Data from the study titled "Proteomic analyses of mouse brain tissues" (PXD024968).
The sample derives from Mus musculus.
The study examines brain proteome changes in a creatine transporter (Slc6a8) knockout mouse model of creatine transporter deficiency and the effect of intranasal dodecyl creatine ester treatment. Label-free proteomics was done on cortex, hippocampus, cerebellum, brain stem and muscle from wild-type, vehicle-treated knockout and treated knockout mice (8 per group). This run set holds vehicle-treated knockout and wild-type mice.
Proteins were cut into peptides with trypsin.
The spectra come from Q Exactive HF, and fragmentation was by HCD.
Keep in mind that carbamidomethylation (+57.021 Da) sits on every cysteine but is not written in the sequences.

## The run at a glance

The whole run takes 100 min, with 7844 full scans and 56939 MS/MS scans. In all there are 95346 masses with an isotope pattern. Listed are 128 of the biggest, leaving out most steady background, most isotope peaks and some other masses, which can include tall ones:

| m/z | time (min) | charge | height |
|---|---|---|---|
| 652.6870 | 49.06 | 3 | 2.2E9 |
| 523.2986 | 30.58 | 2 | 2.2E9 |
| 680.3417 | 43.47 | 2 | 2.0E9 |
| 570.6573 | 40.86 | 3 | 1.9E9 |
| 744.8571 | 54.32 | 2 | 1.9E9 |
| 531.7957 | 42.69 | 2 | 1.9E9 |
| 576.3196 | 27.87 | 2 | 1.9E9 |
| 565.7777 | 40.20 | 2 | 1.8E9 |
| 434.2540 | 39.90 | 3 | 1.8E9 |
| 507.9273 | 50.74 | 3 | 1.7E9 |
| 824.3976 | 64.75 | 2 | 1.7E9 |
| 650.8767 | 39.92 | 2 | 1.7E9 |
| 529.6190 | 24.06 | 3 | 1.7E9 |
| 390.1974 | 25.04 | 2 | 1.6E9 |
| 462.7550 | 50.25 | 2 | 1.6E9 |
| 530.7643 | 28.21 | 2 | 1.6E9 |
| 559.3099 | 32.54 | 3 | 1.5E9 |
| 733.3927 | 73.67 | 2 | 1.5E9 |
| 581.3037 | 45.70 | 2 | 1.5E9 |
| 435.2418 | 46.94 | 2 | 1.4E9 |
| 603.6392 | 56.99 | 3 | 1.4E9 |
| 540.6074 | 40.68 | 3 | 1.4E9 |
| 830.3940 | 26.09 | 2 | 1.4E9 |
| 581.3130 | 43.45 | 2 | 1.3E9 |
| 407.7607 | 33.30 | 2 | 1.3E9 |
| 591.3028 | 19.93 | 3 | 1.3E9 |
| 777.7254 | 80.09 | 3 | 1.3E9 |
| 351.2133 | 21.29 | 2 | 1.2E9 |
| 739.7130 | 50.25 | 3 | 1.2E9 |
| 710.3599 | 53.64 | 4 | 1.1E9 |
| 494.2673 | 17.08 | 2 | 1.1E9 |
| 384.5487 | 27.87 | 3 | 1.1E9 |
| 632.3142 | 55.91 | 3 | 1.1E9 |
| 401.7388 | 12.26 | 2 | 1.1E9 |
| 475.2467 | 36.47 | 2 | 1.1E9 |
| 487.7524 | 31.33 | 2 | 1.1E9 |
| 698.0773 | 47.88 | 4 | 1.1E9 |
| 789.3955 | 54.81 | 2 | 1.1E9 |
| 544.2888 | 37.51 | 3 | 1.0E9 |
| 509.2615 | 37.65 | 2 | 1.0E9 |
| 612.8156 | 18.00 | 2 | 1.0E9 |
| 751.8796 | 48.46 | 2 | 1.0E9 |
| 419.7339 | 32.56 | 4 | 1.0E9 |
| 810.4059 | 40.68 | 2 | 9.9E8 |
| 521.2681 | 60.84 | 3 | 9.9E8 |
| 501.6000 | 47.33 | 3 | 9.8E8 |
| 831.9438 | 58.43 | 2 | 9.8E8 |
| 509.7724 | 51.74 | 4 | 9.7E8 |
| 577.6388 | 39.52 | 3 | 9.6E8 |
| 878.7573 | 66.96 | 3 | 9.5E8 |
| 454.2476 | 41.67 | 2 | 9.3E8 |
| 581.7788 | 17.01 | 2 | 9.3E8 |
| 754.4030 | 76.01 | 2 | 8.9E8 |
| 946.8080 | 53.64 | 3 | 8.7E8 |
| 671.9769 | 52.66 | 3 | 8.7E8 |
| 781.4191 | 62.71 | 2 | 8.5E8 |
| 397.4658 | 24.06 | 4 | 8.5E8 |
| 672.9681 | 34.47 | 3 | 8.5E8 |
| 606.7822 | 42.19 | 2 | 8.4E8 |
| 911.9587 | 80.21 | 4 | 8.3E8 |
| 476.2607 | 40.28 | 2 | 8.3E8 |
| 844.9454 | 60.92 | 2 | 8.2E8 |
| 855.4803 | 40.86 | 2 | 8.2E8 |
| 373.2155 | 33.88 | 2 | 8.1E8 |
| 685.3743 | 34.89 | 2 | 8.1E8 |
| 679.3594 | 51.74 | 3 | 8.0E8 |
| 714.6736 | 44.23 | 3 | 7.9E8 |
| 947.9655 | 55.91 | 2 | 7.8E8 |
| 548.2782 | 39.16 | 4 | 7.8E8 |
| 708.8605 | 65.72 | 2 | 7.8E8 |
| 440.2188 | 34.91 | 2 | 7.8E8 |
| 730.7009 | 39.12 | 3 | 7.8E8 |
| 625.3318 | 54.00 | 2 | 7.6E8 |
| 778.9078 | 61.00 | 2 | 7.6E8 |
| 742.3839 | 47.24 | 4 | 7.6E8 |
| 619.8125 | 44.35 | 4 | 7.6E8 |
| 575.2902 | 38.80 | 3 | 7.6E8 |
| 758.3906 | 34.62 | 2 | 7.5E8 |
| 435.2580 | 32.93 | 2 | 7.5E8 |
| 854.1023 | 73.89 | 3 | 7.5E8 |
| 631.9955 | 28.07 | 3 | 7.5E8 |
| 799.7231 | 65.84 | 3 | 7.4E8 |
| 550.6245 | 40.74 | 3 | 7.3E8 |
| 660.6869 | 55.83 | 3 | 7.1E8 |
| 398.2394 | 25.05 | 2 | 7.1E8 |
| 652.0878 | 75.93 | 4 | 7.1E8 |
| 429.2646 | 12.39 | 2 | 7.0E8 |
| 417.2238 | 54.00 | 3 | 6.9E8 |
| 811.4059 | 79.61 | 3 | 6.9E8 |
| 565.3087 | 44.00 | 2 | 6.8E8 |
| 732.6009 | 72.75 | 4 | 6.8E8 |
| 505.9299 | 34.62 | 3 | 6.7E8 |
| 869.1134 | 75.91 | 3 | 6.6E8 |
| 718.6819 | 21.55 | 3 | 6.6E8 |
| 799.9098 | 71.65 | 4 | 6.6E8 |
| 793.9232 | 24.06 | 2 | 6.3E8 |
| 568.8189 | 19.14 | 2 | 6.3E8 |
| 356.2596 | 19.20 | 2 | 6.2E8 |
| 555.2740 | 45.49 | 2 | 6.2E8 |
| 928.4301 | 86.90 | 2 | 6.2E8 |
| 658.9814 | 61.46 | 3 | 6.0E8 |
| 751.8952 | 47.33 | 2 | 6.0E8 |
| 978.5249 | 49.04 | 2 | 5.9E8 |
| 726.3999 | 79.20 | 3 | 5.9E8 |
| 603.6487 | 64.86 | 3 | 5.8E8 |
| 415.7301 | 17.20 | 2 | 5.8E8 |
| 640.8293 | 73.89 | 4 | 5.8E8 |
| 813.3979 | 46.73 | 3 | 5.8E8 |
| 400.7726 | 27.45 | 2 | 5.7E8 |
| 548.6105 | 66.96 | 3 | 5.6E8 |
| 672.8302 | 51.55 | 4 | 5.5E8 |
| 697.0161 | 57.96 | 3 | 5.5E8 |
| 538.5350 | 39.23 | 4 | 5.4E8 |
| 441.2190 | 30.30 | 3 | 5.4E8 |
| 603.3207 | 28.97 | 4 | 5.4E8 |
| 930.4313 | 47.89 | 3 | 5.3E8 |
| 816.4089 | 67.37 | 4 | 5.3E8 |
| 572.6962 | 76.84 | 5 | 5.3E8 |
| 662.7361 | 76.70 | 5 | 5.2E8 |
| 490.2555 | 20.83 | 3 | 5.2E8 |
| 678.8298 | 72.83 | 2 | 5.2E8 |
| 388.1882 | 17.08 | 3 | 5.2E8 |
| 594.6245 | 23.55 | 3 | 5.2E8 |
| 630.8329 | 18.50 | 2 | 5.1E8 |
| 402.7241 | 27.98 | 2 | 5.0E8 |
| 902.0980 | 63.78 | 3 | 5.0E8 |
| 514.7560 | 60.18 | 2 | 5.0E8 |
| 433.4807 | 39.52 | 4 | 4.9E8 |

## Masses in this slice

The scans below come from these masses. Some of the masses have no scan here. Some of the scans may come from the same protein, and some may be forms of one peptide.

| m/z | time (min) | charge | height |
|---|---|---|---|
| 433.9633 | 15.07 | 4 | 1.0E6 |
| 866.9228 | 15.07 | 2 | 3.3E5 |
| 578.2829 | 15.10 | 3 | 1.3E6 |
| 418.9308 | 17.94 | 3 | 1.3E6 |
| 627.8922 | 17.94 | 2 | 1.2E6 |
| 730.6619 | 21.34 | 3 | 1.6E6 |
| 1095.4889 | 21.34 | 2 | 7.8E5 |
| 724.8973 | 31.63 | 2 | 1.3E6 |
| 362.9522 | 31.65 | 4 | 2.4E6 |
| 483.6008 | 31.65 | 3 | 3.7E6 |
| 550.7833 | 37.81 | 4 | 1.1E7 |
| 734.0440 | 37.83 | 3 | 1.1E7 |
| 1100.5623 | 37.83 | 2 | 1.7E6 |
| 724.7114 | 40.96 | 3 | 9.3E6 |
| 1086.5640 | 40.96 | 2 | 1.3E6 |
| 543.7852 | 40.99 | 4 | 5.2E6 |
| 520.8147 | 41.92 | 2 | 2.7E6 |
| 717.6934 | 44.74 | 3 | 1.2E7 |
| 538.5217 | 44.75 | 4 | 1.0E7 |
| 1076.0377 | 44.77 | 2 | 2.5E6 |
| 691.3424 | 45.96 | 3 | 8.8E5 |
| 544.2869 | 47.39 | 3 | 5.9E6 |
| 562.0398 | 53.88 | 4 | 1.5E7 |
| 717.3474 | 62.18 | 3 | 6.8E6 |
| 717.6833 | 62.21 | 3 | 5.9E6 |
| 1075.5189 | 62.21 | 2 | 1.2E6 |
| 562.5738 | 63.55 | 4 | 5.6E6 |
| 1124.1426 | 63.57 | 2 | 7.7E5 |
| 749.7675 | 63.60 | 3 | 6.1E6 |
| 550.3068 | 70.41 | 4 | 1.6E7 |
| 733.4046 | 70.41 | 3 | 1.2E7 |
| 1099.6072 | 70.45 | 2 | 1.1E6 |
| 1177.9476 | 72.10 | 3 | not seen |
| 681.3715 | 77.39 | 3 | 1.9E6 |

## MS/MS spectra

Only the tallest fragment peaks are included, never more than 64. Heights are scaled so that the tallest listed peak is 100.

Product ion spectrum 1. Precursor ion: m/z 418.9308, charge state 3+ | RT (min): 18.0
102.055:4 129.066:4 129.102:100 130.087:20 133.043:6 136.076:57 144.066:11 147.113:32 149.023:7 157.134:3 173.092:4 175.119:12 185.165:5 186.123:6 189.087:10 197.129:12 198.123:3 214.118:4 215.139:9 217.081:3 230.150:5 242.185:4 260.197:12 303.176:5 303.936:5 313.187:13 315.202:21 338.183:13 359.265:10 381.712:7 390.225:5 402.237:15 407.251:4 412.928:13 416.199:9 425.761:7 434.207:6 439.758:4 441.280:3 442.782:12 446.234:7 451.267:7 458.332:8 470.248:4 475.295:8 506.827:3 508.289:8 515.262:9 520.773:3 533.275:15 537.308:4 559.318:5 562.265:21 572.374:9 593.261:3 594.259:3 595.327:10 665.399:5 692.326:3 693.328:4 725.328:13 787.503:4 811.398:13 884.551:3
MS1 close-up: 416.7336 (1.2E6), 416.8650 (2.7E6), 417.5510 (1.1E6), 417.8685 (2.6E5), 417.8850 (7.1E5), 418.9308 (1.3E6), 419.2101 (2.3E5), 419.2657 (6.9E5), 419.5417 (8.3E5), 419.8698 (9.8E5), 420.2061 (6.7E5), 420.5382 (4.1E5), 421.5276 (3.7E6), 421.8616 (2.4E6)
Peptide: EIKPSKNVVIK (confidence 99%)
Fragment annotation: 129.102 = y1-H2O, 147.113 = y1, 130.087 = y1-NH3, 412.928 = precursor-H2O^3, 313.187 = int(KPS), 442.782 = y8^2, 260.197 = y2, 359.265 = y3, 215.139 = a2, 572.374 = y5, 458.332 = y4, 665.399 = b6-H2O, 390.225 = b7-H2O^2, 787.503 = y7, 537.308 = b5-H2O, 102.055 = a1, 242.185 = y2-H2O, 439.758 = b8-H2O^2, 884.551 = y8, 506.827 = y9^2, 441.280 = int(KPSK)
Looks chimeric with: KSMSVYCSPAK, charge 3, m/z 419.87; its peaks: 315.202 = y3, 402.237 = y4, 434.207 = b4, 533.275 = b5, 562.265 = y5, 725.328 = y6

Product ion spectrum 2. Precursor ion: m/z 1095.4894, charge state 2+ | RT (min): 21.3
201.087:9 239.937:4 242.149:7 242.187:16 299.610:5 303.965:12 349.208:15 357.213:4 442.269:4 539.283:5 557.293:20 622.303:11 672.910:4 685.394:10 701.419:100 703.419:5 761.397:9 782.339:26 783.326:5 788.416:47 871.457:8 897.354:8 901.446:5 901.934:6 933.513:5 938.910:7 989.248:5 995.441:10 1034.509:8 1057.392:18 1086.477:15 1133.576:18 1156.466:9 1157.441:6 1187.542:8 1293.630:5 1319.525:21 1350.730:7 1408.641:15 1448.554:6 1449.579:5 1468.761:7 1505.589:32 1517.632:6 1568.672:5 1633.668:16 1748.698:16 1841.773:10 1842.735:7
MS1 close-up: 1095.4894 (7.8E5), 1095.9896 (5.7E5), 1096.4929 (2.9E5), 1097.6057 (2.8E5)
Peptide: AELKDKGEYVCDCGTDTTK (confidence 99%)
Fragment annotation: 1505.589 = y13, 782.339 = y7, 1319.525 = y11, 557.293 = b5, 1057.392 = y9, 1133.576 = b10, 1633.668 = y14, 242.187 = int(LK), 1748.698 = y15, 349.208 = y3, 1408.641 = b12, 1086.477 = precursor-H2O^2, 622.303 = y6, 995.441 = y17^2, 1841.773 = b16, 685.394 = b6, 201.087 = b2, 1156.466 = y10, 871.457 = b8, 897.354 = y8, 1034.509 = b9, 938.910 = y16^2, 1448.554 = y12, 1293.630 = b11, 1568.672 = b13, 539.283 = b5-H2O, 442.269 = b4, 357.213 = int(LKD)

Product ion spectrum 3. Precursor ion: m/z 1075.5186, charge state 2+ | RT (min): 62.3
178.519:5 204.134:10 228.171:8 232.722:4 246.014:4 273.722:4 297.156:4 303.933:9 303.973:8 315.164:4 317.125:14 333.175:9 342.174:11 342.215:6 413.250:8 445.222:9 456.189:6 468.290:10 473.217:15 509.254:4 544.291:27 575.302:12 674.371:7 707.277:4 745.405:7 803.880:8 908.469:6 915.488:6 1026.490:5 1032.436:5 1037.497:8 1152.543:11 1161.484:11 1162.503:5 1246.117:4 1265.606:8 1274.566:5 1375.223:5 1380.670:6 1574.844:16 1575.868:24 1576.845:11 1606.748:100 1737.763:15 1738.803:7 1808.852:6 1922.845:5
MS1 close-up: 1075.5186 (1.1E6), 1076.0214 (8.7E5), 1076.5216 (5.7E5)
Peptide: VKNAMPEDIDEYAVEIEGK (confidence 99%)
Fragment annotation: 1606.748 = y14, 544.291 = b5, 1737.763 = y15, 317.125 = int(NAM), 575.302 = y5, 1152.543 = y10, 204.134 = y2, 333.175 = y3, 445.222 = int(KNAM), 803.880 = y14^2, 1037.497 = y9, 413.250 = b4, 1265.606 = y11, 228.171 = b2, 674.371 = y6, 745.405 = y7, 1380.670 = y12, 342.215 = b3, 908.469 = y8, 1808.852 = y16, 1922.845 = y17, 315.164 = y3-H2O

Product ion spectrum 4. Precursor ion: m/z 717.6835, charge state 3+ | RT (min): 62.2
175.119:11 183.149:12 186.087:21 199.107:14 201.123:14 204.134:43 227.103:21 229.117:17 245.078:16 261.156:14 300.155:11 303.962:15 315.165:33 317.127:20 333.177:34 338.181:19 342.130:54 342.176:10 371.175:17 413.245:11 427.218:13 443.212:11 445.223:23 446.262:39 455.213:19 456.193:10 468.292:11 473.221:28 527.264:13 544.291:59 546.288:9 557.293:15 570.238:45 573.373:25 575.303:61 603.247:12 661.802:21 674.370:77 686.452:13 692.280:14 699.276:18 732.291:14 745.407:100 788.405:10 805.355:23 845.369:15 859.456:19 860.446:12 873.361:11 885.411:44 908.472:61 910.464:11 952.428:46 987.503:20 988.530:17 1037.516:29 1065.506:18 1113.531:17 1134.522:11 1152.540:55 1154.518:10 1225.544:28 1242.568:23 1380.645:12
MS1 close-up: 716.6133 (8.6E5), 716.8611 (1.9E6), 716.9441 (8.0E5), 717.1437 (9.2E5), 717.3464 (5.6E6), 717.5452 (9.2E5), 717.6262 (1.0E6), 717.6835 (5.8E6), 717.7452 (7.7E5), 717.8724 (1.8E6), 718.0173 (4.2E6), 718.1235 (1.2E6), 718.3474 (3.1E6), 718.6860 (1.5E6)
Peptide: VKNAMPEDIDEYAVEIEGK picked at isotope +1 (confidence 99%)
Fragment annotation: 745.407 = y7, 674.370 = y6, 908.472 = y8, 575.303 = y5, 544.291 = b5, 1152.540 = y10, 342.130 = int(PED), 570.238 = int(PEDID), 885.411 = b8, 204.134 = y2, 446.262 = y4, 333.177 = y3, 315.165 = y3-H2O, 1037.516 = y9, 1225.544 = b11-NH3, 445.223 = int(KNAM), 1242.568 = b11, 227.103 = int(PE), 186.087 = int(NA), 317.127 = int(NAM), 455.213 = int(PEDI), 1113.531 = b10, 229.117 = int(DI), 245.078 = int(ED), 557.293 = y5-H2O, 201.123 = int(DI-CO), 199.107 = int(PE-CO), 527.264 = b5-NH3, 1380.645 = y12, 413.245 = b4, 300.155 = int(AVE), 1134.522 = y10-H2O, 443.212 = b8^2

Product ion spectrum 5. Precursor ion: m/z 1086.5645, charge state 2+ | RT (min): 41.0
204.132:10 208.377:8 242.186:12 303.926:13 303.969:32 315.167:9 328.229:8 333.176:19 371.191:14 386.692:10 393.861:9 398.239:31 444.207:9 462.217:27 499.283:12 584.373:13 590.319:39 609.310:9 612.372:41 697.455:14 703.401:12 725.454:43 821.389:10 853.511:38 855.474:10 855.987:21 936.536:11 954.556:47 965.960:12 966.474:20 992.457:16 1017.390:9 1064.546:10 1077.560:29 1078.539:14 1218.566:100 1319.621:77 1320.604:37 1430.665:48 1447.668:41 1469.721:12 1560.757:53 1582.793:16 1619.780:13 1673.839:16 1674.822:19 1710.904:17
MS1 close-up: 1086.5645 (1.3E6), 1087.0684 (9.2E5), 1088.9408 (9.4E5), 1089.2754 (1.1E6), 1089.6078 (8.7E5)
Peptide: LKGEALLQTPECEIKEEGK (confidence 99%)
Fragment annotation: 1218.566 = y10, 1319.621 = y11, 1560.757 = y13, 1430.665 = y12-NH3, 954.556 = b9, 725.454 = b7, 612.372 = b6, 1447.668 = y12, 590.319 = y5, 853.511 = b8, 1077.560 = precursor-H2O^2, 462.217 = y4, 333.176 = y3, 1710.904 = b15, 992.457 = y8, 1673.839 = y14, 1582.793 = b14, 697.455 = a7, 371.191 = int(GEAL), 584.373 = a6, 703.401 = y6, 1469.721 = b13, 499.283 = b5, 965.960 = y17^2, 242.186 = b2, 936.536 = b9-H2O, 204.132 = y2, 444.207 = y4-H2O, 315.167 = y3-H2O

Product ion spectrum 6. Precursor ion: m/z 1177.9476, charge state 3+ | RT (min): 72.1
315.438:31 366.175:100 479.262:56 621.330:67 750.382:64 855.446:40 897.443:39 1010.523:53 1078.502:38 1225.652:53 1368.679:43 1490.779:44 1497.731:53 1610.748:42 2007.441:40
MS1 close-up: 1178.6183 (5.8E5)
Peptide: VHELAAEFISKPQNLEILEGEKAEFVCTISK picked at isotope +2 (confidence 85%) or none of these (confidence 15%)
Fragment annotation: 366.175 = b3, 621.330 = b6, 750.382 = b7, 479.262 = b4, 1497.731 = y13, 1225.652 = b11, 1010.523 = b9, 1490.779 = y26^2, 1368.679 = y12, 897.443 = b8

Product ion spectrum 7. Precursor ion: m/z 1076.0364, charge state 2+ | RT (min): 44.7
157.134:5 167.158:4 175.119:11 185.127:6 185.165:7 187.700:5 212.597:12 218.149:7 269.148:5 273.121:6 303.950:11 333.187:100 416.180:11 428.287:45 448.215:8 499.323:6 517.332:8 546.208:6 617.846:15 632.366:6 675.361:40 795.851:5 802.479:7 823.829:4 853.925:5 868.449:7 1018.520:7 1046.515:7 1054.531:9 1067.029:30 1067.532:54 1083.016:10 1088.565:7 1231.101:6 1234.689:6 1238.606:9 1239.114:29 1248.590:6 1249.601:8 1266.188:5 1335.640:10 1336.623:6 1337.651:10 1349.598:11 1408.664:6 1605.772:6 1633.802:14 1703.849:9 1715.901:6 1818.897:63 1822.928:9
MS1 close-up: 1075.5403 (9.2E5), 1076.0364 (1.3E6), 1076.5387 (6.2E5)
Peptide: GTQEITGDDRFELIKDGTR (confidence 90%)
Fragment annotation: 333.187 = y3, 1818.897 = b16, 1067.532 = precursor-NH3^2, 675.361 = y11^2, 1067.029 = precursor-H2O^2, 617.846 = y10^2, 175.119 = y1, 1349.598 = b12, 416.180 = b4, 1703.849 = b15, 448.215 = y4, 868.449 = y15^2, 802.479 = y7, 1234.689 = y10, 1605.772 = y14-NH3

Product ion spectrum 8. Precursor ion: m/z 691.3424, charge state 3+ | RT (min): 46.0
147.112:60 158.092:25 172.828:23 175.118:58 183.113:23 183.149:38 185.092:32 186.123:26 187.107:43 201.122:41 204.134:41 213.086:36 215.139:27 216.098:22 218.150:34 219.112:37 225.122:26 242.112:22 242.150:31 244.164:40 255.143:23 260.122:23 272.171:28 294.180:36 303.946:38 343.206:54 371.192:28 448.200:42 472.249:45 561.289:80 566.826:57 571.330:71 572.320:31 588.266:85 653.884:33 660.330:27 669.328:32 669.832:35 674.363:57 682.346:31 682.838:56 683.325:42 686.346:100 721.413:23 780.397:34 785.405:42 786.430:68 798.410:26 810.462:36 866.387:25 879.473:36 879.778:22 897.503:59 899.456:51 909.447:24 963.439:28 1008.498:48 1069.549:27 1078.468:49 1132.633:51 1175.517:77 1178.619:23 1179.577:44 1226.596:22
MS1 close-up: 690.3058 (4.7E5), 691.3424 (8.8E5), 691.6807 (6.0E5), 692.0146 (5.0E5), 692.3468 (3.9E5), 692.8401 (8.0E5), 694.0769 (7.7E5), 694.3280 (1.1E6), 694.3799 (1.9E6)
Peptide: LKGEPLTASPDCEIIEDGK (confidence 99%)
Fragment annotation: 588.266 = y10^2, 561.289 = y5, 1175.517 = y10, 147.112 = y1, 897.503 = b9, 674.363 = y6, 1078.468 = y9, 187.107 = y2-NH3, 785.405 = y7-H2O, 448.200 = y4, 204.134 = y2, 810.462 = b8, 963.439 = y8, 186.123 = y2-H2O, 721.413 = b7-H2O, 260.122 = int(TAS), 242.112 = int(TAS-H2O)

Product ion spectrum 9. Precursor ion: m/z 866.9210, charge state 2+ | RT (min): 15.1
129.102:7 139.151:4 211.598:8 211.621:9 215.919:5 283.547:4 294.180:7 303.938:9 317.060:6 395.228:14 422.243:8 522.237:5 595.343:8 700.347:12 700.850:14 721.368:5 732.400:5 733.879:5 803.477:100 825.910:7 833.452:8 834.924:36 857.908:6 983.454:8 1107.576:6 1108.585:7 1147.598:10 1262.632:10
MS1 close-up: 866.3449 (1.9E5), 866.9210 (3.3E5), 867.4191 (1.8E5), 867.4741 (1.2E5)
Peptide: VSM[Oxidation]HDEGKTHSITFK (confidence 99%)
Fragment annotation: 395.228 = y3, 700.850 = y12^2 13C, 700.347 = y12^2, 1262.632 = y11, 1147.598 = y10, 595.343 = y5, 833.452 = y7, 129.102 = y1-H2O, 294.180 = y2, 857.908 = precursor-H2O^2, 732.400 = y6

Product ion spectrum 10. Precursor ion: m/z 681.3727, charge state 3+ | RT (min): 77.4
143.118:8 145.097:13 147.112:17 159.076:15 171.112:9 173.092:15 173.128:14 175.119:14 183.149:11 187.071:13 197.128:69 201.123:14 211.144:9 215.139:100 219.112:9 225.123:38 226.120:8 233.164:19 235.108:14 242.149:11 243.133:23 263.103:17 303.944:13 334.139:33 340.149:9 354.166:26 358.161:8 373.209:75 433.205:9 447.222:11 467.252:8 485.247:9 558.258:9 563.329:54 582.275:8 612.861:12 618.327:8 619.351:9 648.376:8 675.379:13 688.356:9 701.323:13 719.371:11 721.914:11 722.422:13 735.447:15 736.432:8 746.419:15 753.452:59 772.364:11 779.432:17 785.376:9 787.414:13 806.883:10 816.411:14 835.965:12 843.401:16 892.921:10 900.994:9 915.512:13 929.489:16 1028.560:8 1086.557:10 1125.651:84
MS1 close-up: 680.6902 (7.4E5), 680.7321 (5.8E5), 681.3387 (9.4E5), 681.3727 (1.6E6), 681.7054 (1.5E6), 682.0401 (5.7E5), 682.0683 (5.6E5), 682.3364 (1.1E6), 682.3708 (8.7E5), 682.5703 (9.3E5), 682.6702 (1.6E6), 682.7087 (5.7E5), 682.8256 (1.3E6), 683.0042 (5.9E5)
Peptide: EIELDFAVPLKDVTVPEK (confidence 99%)
Fragment annotation: 215.139 = a2, 1125.651 = y10, 373.209 = y3, 197.128 = int(VP), 563.329 = y10^2, 225.123 = b2-H2O, 334.139 = int(DFA), 354.166 = b3-H2O, 243.133 = b2, 263.103 = int(DF), 779.432 = y14^2, 147.112 = y1, 235.108 = int(DF-CO), 173.128 = int(VT-CO), 201.123 = int(VT), 787.414 = y7, 722.422 = y13^2 13C, 675.379 = precursor-H2O^3, 915.512 = y8, 835.965 = y15^2, 612.861 = y11^2, 721.914 = y13^2, 183.149 = int(PL-CO), 447.222 = int(LDFA), 619.351 = b11-H2O^2, 340.149 = int(ELD-H2O), 219.112 = int(FA), 433.205 = int(DFAV), 171.112 = int(AV), 211.144 = int(PL), 358.161 = int(ELD), 582.275 = b5-H2O, 648.376 = y12^2, 143.118 = int(AV-CO), 467.252 = b4-H2O

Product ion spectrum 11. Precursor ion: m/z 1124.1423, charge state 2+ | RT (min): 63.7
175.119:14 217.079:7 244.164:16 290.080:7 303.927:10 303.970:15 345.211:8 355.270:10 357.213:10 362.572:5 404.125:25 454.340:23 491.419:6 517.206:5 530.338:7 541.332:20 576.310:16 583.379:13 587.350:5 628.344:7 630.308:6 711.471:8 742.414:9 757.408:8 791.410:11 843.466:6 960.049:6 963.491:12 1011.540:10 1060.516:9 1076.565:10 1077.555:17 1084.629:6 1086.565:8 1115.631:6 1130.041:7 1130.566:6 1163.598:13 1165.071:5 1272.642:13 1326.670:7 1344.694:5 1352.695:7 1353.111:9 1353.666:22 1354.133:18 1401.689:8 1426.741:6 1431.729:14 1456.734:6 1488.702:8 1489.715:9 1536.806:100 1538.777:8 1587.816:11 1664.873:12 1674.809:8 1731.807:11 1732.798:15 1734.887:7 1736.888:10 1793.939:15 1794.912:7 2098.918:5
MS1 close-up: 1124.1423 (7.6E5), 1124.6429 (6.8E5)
Peptide: LIKVEKPLYGVEVFVGETAR (confidence 90%)
Fragment annotation: 1536.806 = y14, 454.340 = b4, 1793.939 = y16, 175.119 = y1, 1163.598 = y11, 583.379 = b5, 1664.873 = y15, 357.213 = int(KVE), 355.270 = b3, 711.471 = b6, 1326.670 = y12, 1115.631 = precursor-NH3^2
Looks chimeric with: CENLGGESEWSEISEPVTPK, charge 2, m/z 1124.51; its peaks: 244.164 = y2, 290.080 = b2, 345.211 = y3, 404.125 = b3, 517.206 = b4, 541.332 = y5, 757.408 = y7, 1086.565 = y10, 1272.642 = y11, 1401.689 = y12, 1731.807 = y16

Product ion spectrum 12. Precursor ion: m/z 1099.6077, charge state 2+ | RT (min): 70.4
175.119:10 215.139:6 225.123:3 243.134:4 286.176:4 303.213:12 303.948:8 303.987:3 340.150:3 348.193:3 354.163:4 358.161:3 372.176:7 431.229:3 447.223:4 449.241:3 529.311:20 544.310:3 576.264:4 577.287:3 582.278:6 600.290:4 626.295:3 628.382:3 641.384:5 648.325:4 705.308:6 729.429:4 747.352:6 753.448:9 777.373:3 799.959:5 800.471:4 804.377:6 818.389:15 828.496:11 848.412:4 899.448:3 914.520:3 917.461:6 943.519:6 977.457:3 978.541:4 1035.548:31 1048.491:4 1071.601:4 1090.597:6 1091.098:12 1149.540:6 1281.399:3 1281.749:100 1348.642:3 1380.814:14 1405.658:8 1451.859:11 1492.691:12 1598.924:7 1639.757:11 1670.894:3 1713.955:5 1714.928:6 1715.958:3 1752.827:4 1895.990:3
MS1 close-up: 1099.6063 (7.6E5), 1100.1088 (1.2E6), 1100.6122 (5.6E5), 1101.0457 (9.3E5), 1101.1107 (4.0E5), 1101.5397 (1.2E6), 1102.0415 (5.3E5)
Against scan 10, the neutral mass is about 156.10 Da heavier. The peaks in common include scan 10's b2. Shifted by that mass: that scan's y1 to 303.213 (y2 here), y3 to 529.311 (y4 here), y7 to 943.519 (y8 here), y8 to 1071.601 (y9 here), y10 to 1281.749 (y11 here).
Peptide: EIELDFAVPLKDVTVPEKR (confidence 99%)
Fragment annotation: 1281.749 = y11, 529.311 = y4, 818.389 = b7, 1380.814 = y12, 1091.098 = precursor-NH3^2, 303.213 = y2, 828.496 = y7, 1451.859 = y13, 175.119 = y1, 372.176 = b3, 1598.924 = y14, 1090.597 = precursor-H2O^2, 215.139 = a2, 943.519 = y8, 582.278 = b5-H2O, 917.461 = b8, 747.352 = b6, 1713.955 = y15, 799.959 = y14^2, 641.384 = y11^2, 600.290 = b5, 1071.601 = y9, 447.223 = int(LDFA), 978.541 = y17^2, 243.134 = b2, 354.163 = b3-H2O, 729.429 = y6, 225.123 = b2-H2O, 628.382 = y5, 358.161 = int(ELD), 340.150 = int(ELD-H2O), 1895.990 = b17, 899.448 = b8-H2O

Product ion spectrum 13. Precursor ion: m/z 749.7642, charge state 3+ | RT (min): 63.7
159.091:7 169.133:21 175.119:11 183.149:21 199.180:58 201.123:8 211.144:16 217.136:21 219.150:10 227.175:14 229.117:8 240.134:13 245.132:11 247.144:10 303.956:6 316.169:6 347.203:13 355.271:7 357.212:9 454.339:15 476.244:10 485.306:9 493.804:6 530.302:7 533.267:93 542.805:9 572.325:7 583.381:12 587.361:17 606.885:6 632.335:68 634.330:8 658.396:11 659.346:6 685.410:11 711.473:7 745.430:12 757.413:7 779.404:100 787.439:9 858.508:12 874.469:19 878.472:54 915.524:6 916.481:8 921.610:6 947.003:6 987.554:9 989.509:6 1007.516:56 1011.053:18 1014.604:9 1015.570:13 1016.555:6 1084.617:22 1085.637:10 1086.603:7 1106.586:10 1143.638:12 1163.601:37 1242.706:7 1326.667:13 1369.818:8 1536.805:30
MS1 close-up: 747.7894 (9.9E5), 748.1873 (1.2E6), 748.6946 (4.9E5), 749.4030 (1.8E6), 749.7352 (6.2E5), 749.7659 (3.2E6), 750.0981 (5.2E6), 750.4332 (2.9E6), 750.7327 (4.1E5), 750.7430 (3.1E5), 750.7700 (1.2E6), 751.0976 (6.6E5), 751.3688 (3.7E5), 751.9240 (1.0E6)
The same neutral mass as scan 11, at another charge and at about the same time. The peaks in common include scan 11's b3, b4, b5, b6, y1, y11, y12 and y14.
Peptide: LIKVEKPLYGVEVFVGETAR (confidence 99%)
Fragment annotation: 779.404 = y7, 533.267 = y5, 632.335 = y6, 199.180 = a2, 1007.516 = y9, 878.472 = y8, 1163.601 = y11, 1536.805 = y14, 183.149 = int(PL-CO), 169.133 = b3-H2O^2, 1011.053 = y18^2, 211.144 = int(PL), 454.339 = b4, 227.175 = b2, 347.203 = y3, 1326.667 = y12, 583.381 = b5, 685.410 = b12^2, 175.119 = y1, 219.150 = int(VF-CO), 476.244 = y4, 1106.586 = y10, 247.144 = int(VF), 357.212 = int(KVE), 485.306 = int(KVEK), 229.117 = int(VE), 201.123 = int(VE-CO), 1369.818 = b12, 355.271 = b3, 711.473 = b6, 989.509 = y9-H2O, 921.610 = b8, 947.003 = y17^2

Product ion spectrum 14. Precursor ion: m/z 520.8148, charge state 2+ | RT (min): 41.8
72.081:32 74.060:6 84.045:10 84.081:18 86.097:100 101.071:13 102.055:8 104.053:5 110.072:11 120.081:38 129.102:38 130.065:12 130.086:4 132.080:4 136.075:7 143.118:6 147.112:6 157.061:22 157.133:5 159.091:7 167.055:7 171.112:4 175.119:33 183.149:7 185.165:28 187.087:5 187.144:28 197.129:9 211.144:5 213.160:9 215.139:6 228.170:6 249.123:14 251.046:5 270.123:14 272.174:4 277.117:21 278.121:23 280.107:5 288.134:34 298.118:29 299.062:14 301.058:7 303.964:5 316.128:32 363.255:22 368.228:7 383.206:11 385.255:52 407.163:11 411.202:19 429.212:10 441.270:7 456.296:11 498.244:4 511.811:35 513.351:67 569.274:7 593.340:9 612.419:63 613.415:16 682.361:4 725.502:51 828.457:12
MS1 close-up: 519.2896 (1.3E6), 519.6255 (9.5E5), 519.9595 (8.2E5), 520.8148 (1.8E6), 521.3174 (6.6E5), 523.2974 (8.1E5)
Peptide: EWLVKPIR (confidence 99%)
Fragment annotation: 86.097 = L/I immonium, 513.351 = y4, 612.419 = y5, 385.255 = y3, 725.502 = y6, 511.811 = precursor-H2O^2, 288.134 = a2, 175.119 = y1, 316.128 = b2, 72.081 = V immonium, 298.118 = b2-H2O, 185.165 = int(LV-CO), 363.255 = y6^2, 411.202 = b3-H2O, 84.081 = K-NH3 immonium, 456.296 = y7^2, 84.045 = E-H2O immonium, 429.212 = b3, 213.160 = int(LV), 102.055 = a1, 183.149 = int(PI-CO), 368.228 = y3-NH3, 159.091 = W immonium, 228.170 = int(VK), 211.144 = int(PI)

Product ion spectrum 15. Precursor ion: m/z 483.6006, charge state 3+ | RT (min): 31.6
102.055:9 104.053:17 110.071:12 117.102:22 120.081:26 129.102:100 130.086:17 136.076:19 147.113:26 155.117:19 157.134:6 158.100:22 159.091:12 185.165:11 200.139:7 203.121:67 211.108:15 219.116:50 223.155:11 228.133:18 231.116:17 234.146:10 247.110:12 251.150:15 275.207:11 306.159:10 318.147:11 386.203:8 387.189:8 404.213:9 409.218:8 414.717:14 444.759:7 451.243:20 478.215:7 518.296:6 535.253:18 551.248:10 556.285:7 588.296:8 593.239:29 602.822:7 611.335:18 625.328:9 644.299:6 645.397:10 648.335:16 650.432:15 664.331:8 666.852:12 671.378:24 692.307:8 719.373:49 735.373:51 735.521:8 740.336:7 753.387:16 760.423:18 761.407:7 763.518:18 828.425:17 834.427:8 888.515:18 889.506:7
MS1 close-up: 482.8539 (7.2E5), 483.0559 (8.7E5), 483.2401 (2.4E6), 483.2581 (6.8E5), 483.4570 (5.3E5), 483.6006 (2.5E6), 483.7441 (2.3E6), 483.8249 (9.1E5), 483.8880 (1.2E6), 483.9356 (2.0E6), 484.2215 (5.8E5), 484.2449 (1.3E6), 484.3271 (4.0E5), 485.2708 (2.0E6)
Peptide: VQWFKDGAEIKK (confidence 99%)
Fragment annotation: 129.102 = y1-H2O, 147.113 = y1, 120.081 = F immonium, 671.378 = b5-H2O, 228.133 = b2, 760.423 = y7, 888.515 = y8, 611.335 = y10^2, 130.086 = y1-NH3, 211.108 = b2-NH3, 159.091 = W immonium, 666.852 = y11-NH3^2, 275.207 = y2, 645.397 = y6, 102.055 = E immonium, 200.139 = a2, 602.822 = y10-NH3^2, 444.759 = y8^2, 518.296 = y9^2
Looks chimeric with: M[Oxidation]VALMQEK, charge 2, m/z 483.24; its peaks: 247.110 = b2, 318.147 = b3, 404.213 = y3, 535.253 = y4, 648.335 = y5, 719.373 = y6

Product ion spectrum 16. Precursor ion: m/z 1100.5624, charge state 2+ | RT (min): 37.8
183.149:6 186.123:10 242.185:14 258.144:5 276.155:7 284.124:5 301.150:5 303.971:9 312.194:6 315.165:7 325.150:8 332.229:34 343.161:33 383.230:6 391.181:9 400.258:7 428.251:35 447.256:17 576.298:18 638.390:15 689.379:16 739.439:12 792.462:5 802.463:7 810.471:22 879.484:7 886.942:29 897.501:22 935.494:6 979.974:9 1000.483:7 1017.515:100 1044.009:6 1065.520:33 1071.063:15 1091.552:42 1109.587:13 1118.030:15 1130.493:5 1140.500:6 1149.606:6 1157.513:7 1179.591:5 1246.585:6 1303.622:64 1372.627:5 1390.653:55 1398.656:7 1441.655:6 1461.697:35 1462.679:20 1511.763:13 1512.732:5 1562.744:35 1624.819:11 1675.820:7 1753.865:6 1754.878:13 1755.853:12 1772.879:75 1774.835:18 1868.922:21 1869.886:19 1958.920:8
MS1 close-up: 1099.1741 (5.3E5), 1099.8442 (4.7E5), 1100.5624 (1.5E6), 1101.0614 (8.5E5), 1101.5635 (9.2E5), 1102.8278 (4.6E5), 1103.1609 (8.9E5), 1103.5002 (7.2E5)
Against scan 8, the neutral mass is about 128.10 Da heavier. Shared peaks include scan 8's b8 and b9. Moved by the same mass: that scan's y2 to 332.229 (y3 here), y4 to 576.298 (y5 here), y5 to 689.379 (y6 here), y6 to 802.463 (y7 here), y8 to 1091.552 (y9 here).
Peptide: LKGEPLTASPDCEIIEDGKK (confidence 99%)
Fragment annotation: 1772.879 = y16, 1303.622 = y11, 1390.653 = y12, 1091.552 = y9, 428.251 = b4, 1562.744 = y14, 1461.697 = y13, 332.229 = y3, 886.942 = y16^2, 897.501 = b9, 810.471 = b8, 1868.922 = b17, 576.298 = y5, 447.256 = y4, 689.379 = y6, 638.390 = b6, 242.185 = b2, 1109.587 = b11, 1754.878 = y16-H2O, 1511.763 = b14, 739.439 = b7, 1755.853 = y16-NH3, 1624.819 = b15, 186.123 = int(KG), 979.974 = y18^2, 1958.920 = y18, 802.463 = y7, 315.165 = int(KGE), 1675.820 = y15, 400.258 = a4, 1398.656 = b13, 879.484 = b9-H2O, 312.194 = int(PLT), 1753.865 = b16, 383.230 = int(PLTA), 1044.009 = y19^2, 792.462 = b8-H2O, 284.124 = int(GEP), 301.150 = int(DGK), 1372.627 = y12-H2O

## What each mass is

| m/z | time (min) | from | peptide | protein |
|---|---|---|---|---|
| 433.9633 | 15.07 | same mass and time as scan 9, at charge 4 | VSM[Oxidation]HDEGKTHSITFK | Ttn |
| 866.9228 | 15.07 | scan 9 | VSM[Oxidation]HDEGKTHSITFK | Ttn |
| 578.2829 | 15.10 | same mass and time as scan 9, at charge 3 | VSM[Oxidation]HDEGKTHSITFK | Ttn |
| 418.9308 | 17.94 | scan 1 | EIKPSKNVVIK | Ttn |
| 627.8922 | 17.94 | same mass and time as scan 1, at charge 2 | EIKPSKNVVIK | Ttn |
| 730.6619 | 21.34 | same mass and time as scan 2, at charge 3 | AELKDKGEYVCDCGTDTTK | Ttn |
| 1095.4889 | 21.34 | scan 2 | AELKDKGEYVCDCGTDTTK | Ttn |
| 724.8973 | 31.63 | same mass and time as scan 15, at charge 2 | VQWFKDGAEIKK | Ttn |
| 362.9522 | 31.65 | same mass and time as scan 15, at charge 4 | VQWFKDGAEIKK | Ttn |
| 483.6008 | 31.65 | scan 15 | VQWFKDGAEIKK | Ttn |
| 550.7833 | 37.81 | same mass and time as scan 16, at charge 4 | LKGEPLTASPDCEIIEDGKK | Ttn |
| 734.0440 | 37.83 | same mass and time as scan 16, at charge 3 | LKGEPLTASPDCEIIEDGKK | Ttn |
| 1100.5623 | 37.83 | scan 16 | LKGEPLTASPDCEIIEDGKK | Ttn |
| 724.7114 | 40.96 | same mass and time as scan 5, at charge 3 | LKGEALLQTPECEIKEEGK | Ttn |
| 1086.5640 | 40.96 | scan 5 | LKGEALLQTPECEIKEEGK | Ttn |
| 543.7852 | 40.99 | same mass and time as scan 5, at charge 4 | LKGEALLQTPECEIKEEGK | Ttn |
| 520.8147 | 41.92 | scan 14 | EWLVKPIR | Ttn |
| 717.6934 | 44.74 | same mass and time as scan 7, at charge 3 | GTQEITGDDRFELIKDGTR | Ttn |
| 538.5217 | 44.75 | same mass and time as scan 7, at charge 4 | GTQEITGDDRFELIKDGTR | Ttn |
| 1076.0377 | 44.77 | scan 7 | GTQEITGDDRFELIKDGTR | Ttn |
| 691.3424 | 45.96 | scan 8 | LKGEPLTASPDCEIIEDGK | Ttn |
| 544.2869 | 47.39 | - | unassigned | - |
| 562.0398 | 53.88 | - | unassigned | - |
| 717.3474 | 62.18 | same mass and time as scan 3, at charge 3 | VKNAMPEDIDEYAVEIEGK | Ttn |
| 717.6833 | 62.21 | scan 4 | VKNAMPEDIDEYAVEIEGK picked at isotope +1 | Ttn |
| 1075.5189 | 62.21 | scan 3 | VKNAMPEDIDEYAVEIEGK | Ttn |
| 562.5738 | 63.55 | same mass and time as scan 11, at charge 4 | LIKVEKPLYGVEVFVGETAR | Ttn |
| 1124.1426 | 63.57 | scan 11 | LIKVEKPLYGVEVFVGETAR | Ttn |
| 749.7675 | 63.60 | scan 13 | LIKVEKPLYGVEVFVGETAR | Ttn |
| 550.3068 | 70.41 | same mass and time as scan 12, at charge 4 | EIELDFAVPLKDVTVPEKR | Ttn |
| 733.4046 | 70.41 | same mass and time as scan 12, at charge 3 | EIELDFAVPLKDVTVPEKR | Ttn |
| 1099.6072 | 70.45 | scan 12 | EIELDFAVPLKDVTVPEKR | Ttn |
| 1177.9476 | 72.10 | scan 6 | VHELAAEFISKPQNLEILEGEKAEFVCTISK picked at isotope +2 | Ttn |
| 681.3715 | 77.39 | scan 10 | EIELDFAVPLKDVTVPEK | Ttn |

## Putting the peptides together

- Scans 1, 2, 3, 4, 5, 6, 7, 8, 9, 10, 11, 12, 13, 14, 15 and 16: 14 peptides of Titin (Ttn, A2ASS6). These scans cover residues 13095-13102, 13155-13173, 13272-13290, 13512-13530, 13539-13558, 13574-13593, 13664-13682, 13763-13777, 13845-13855, 13930-13948, 14193-14204 and 14336-14366 of its 35213 residues.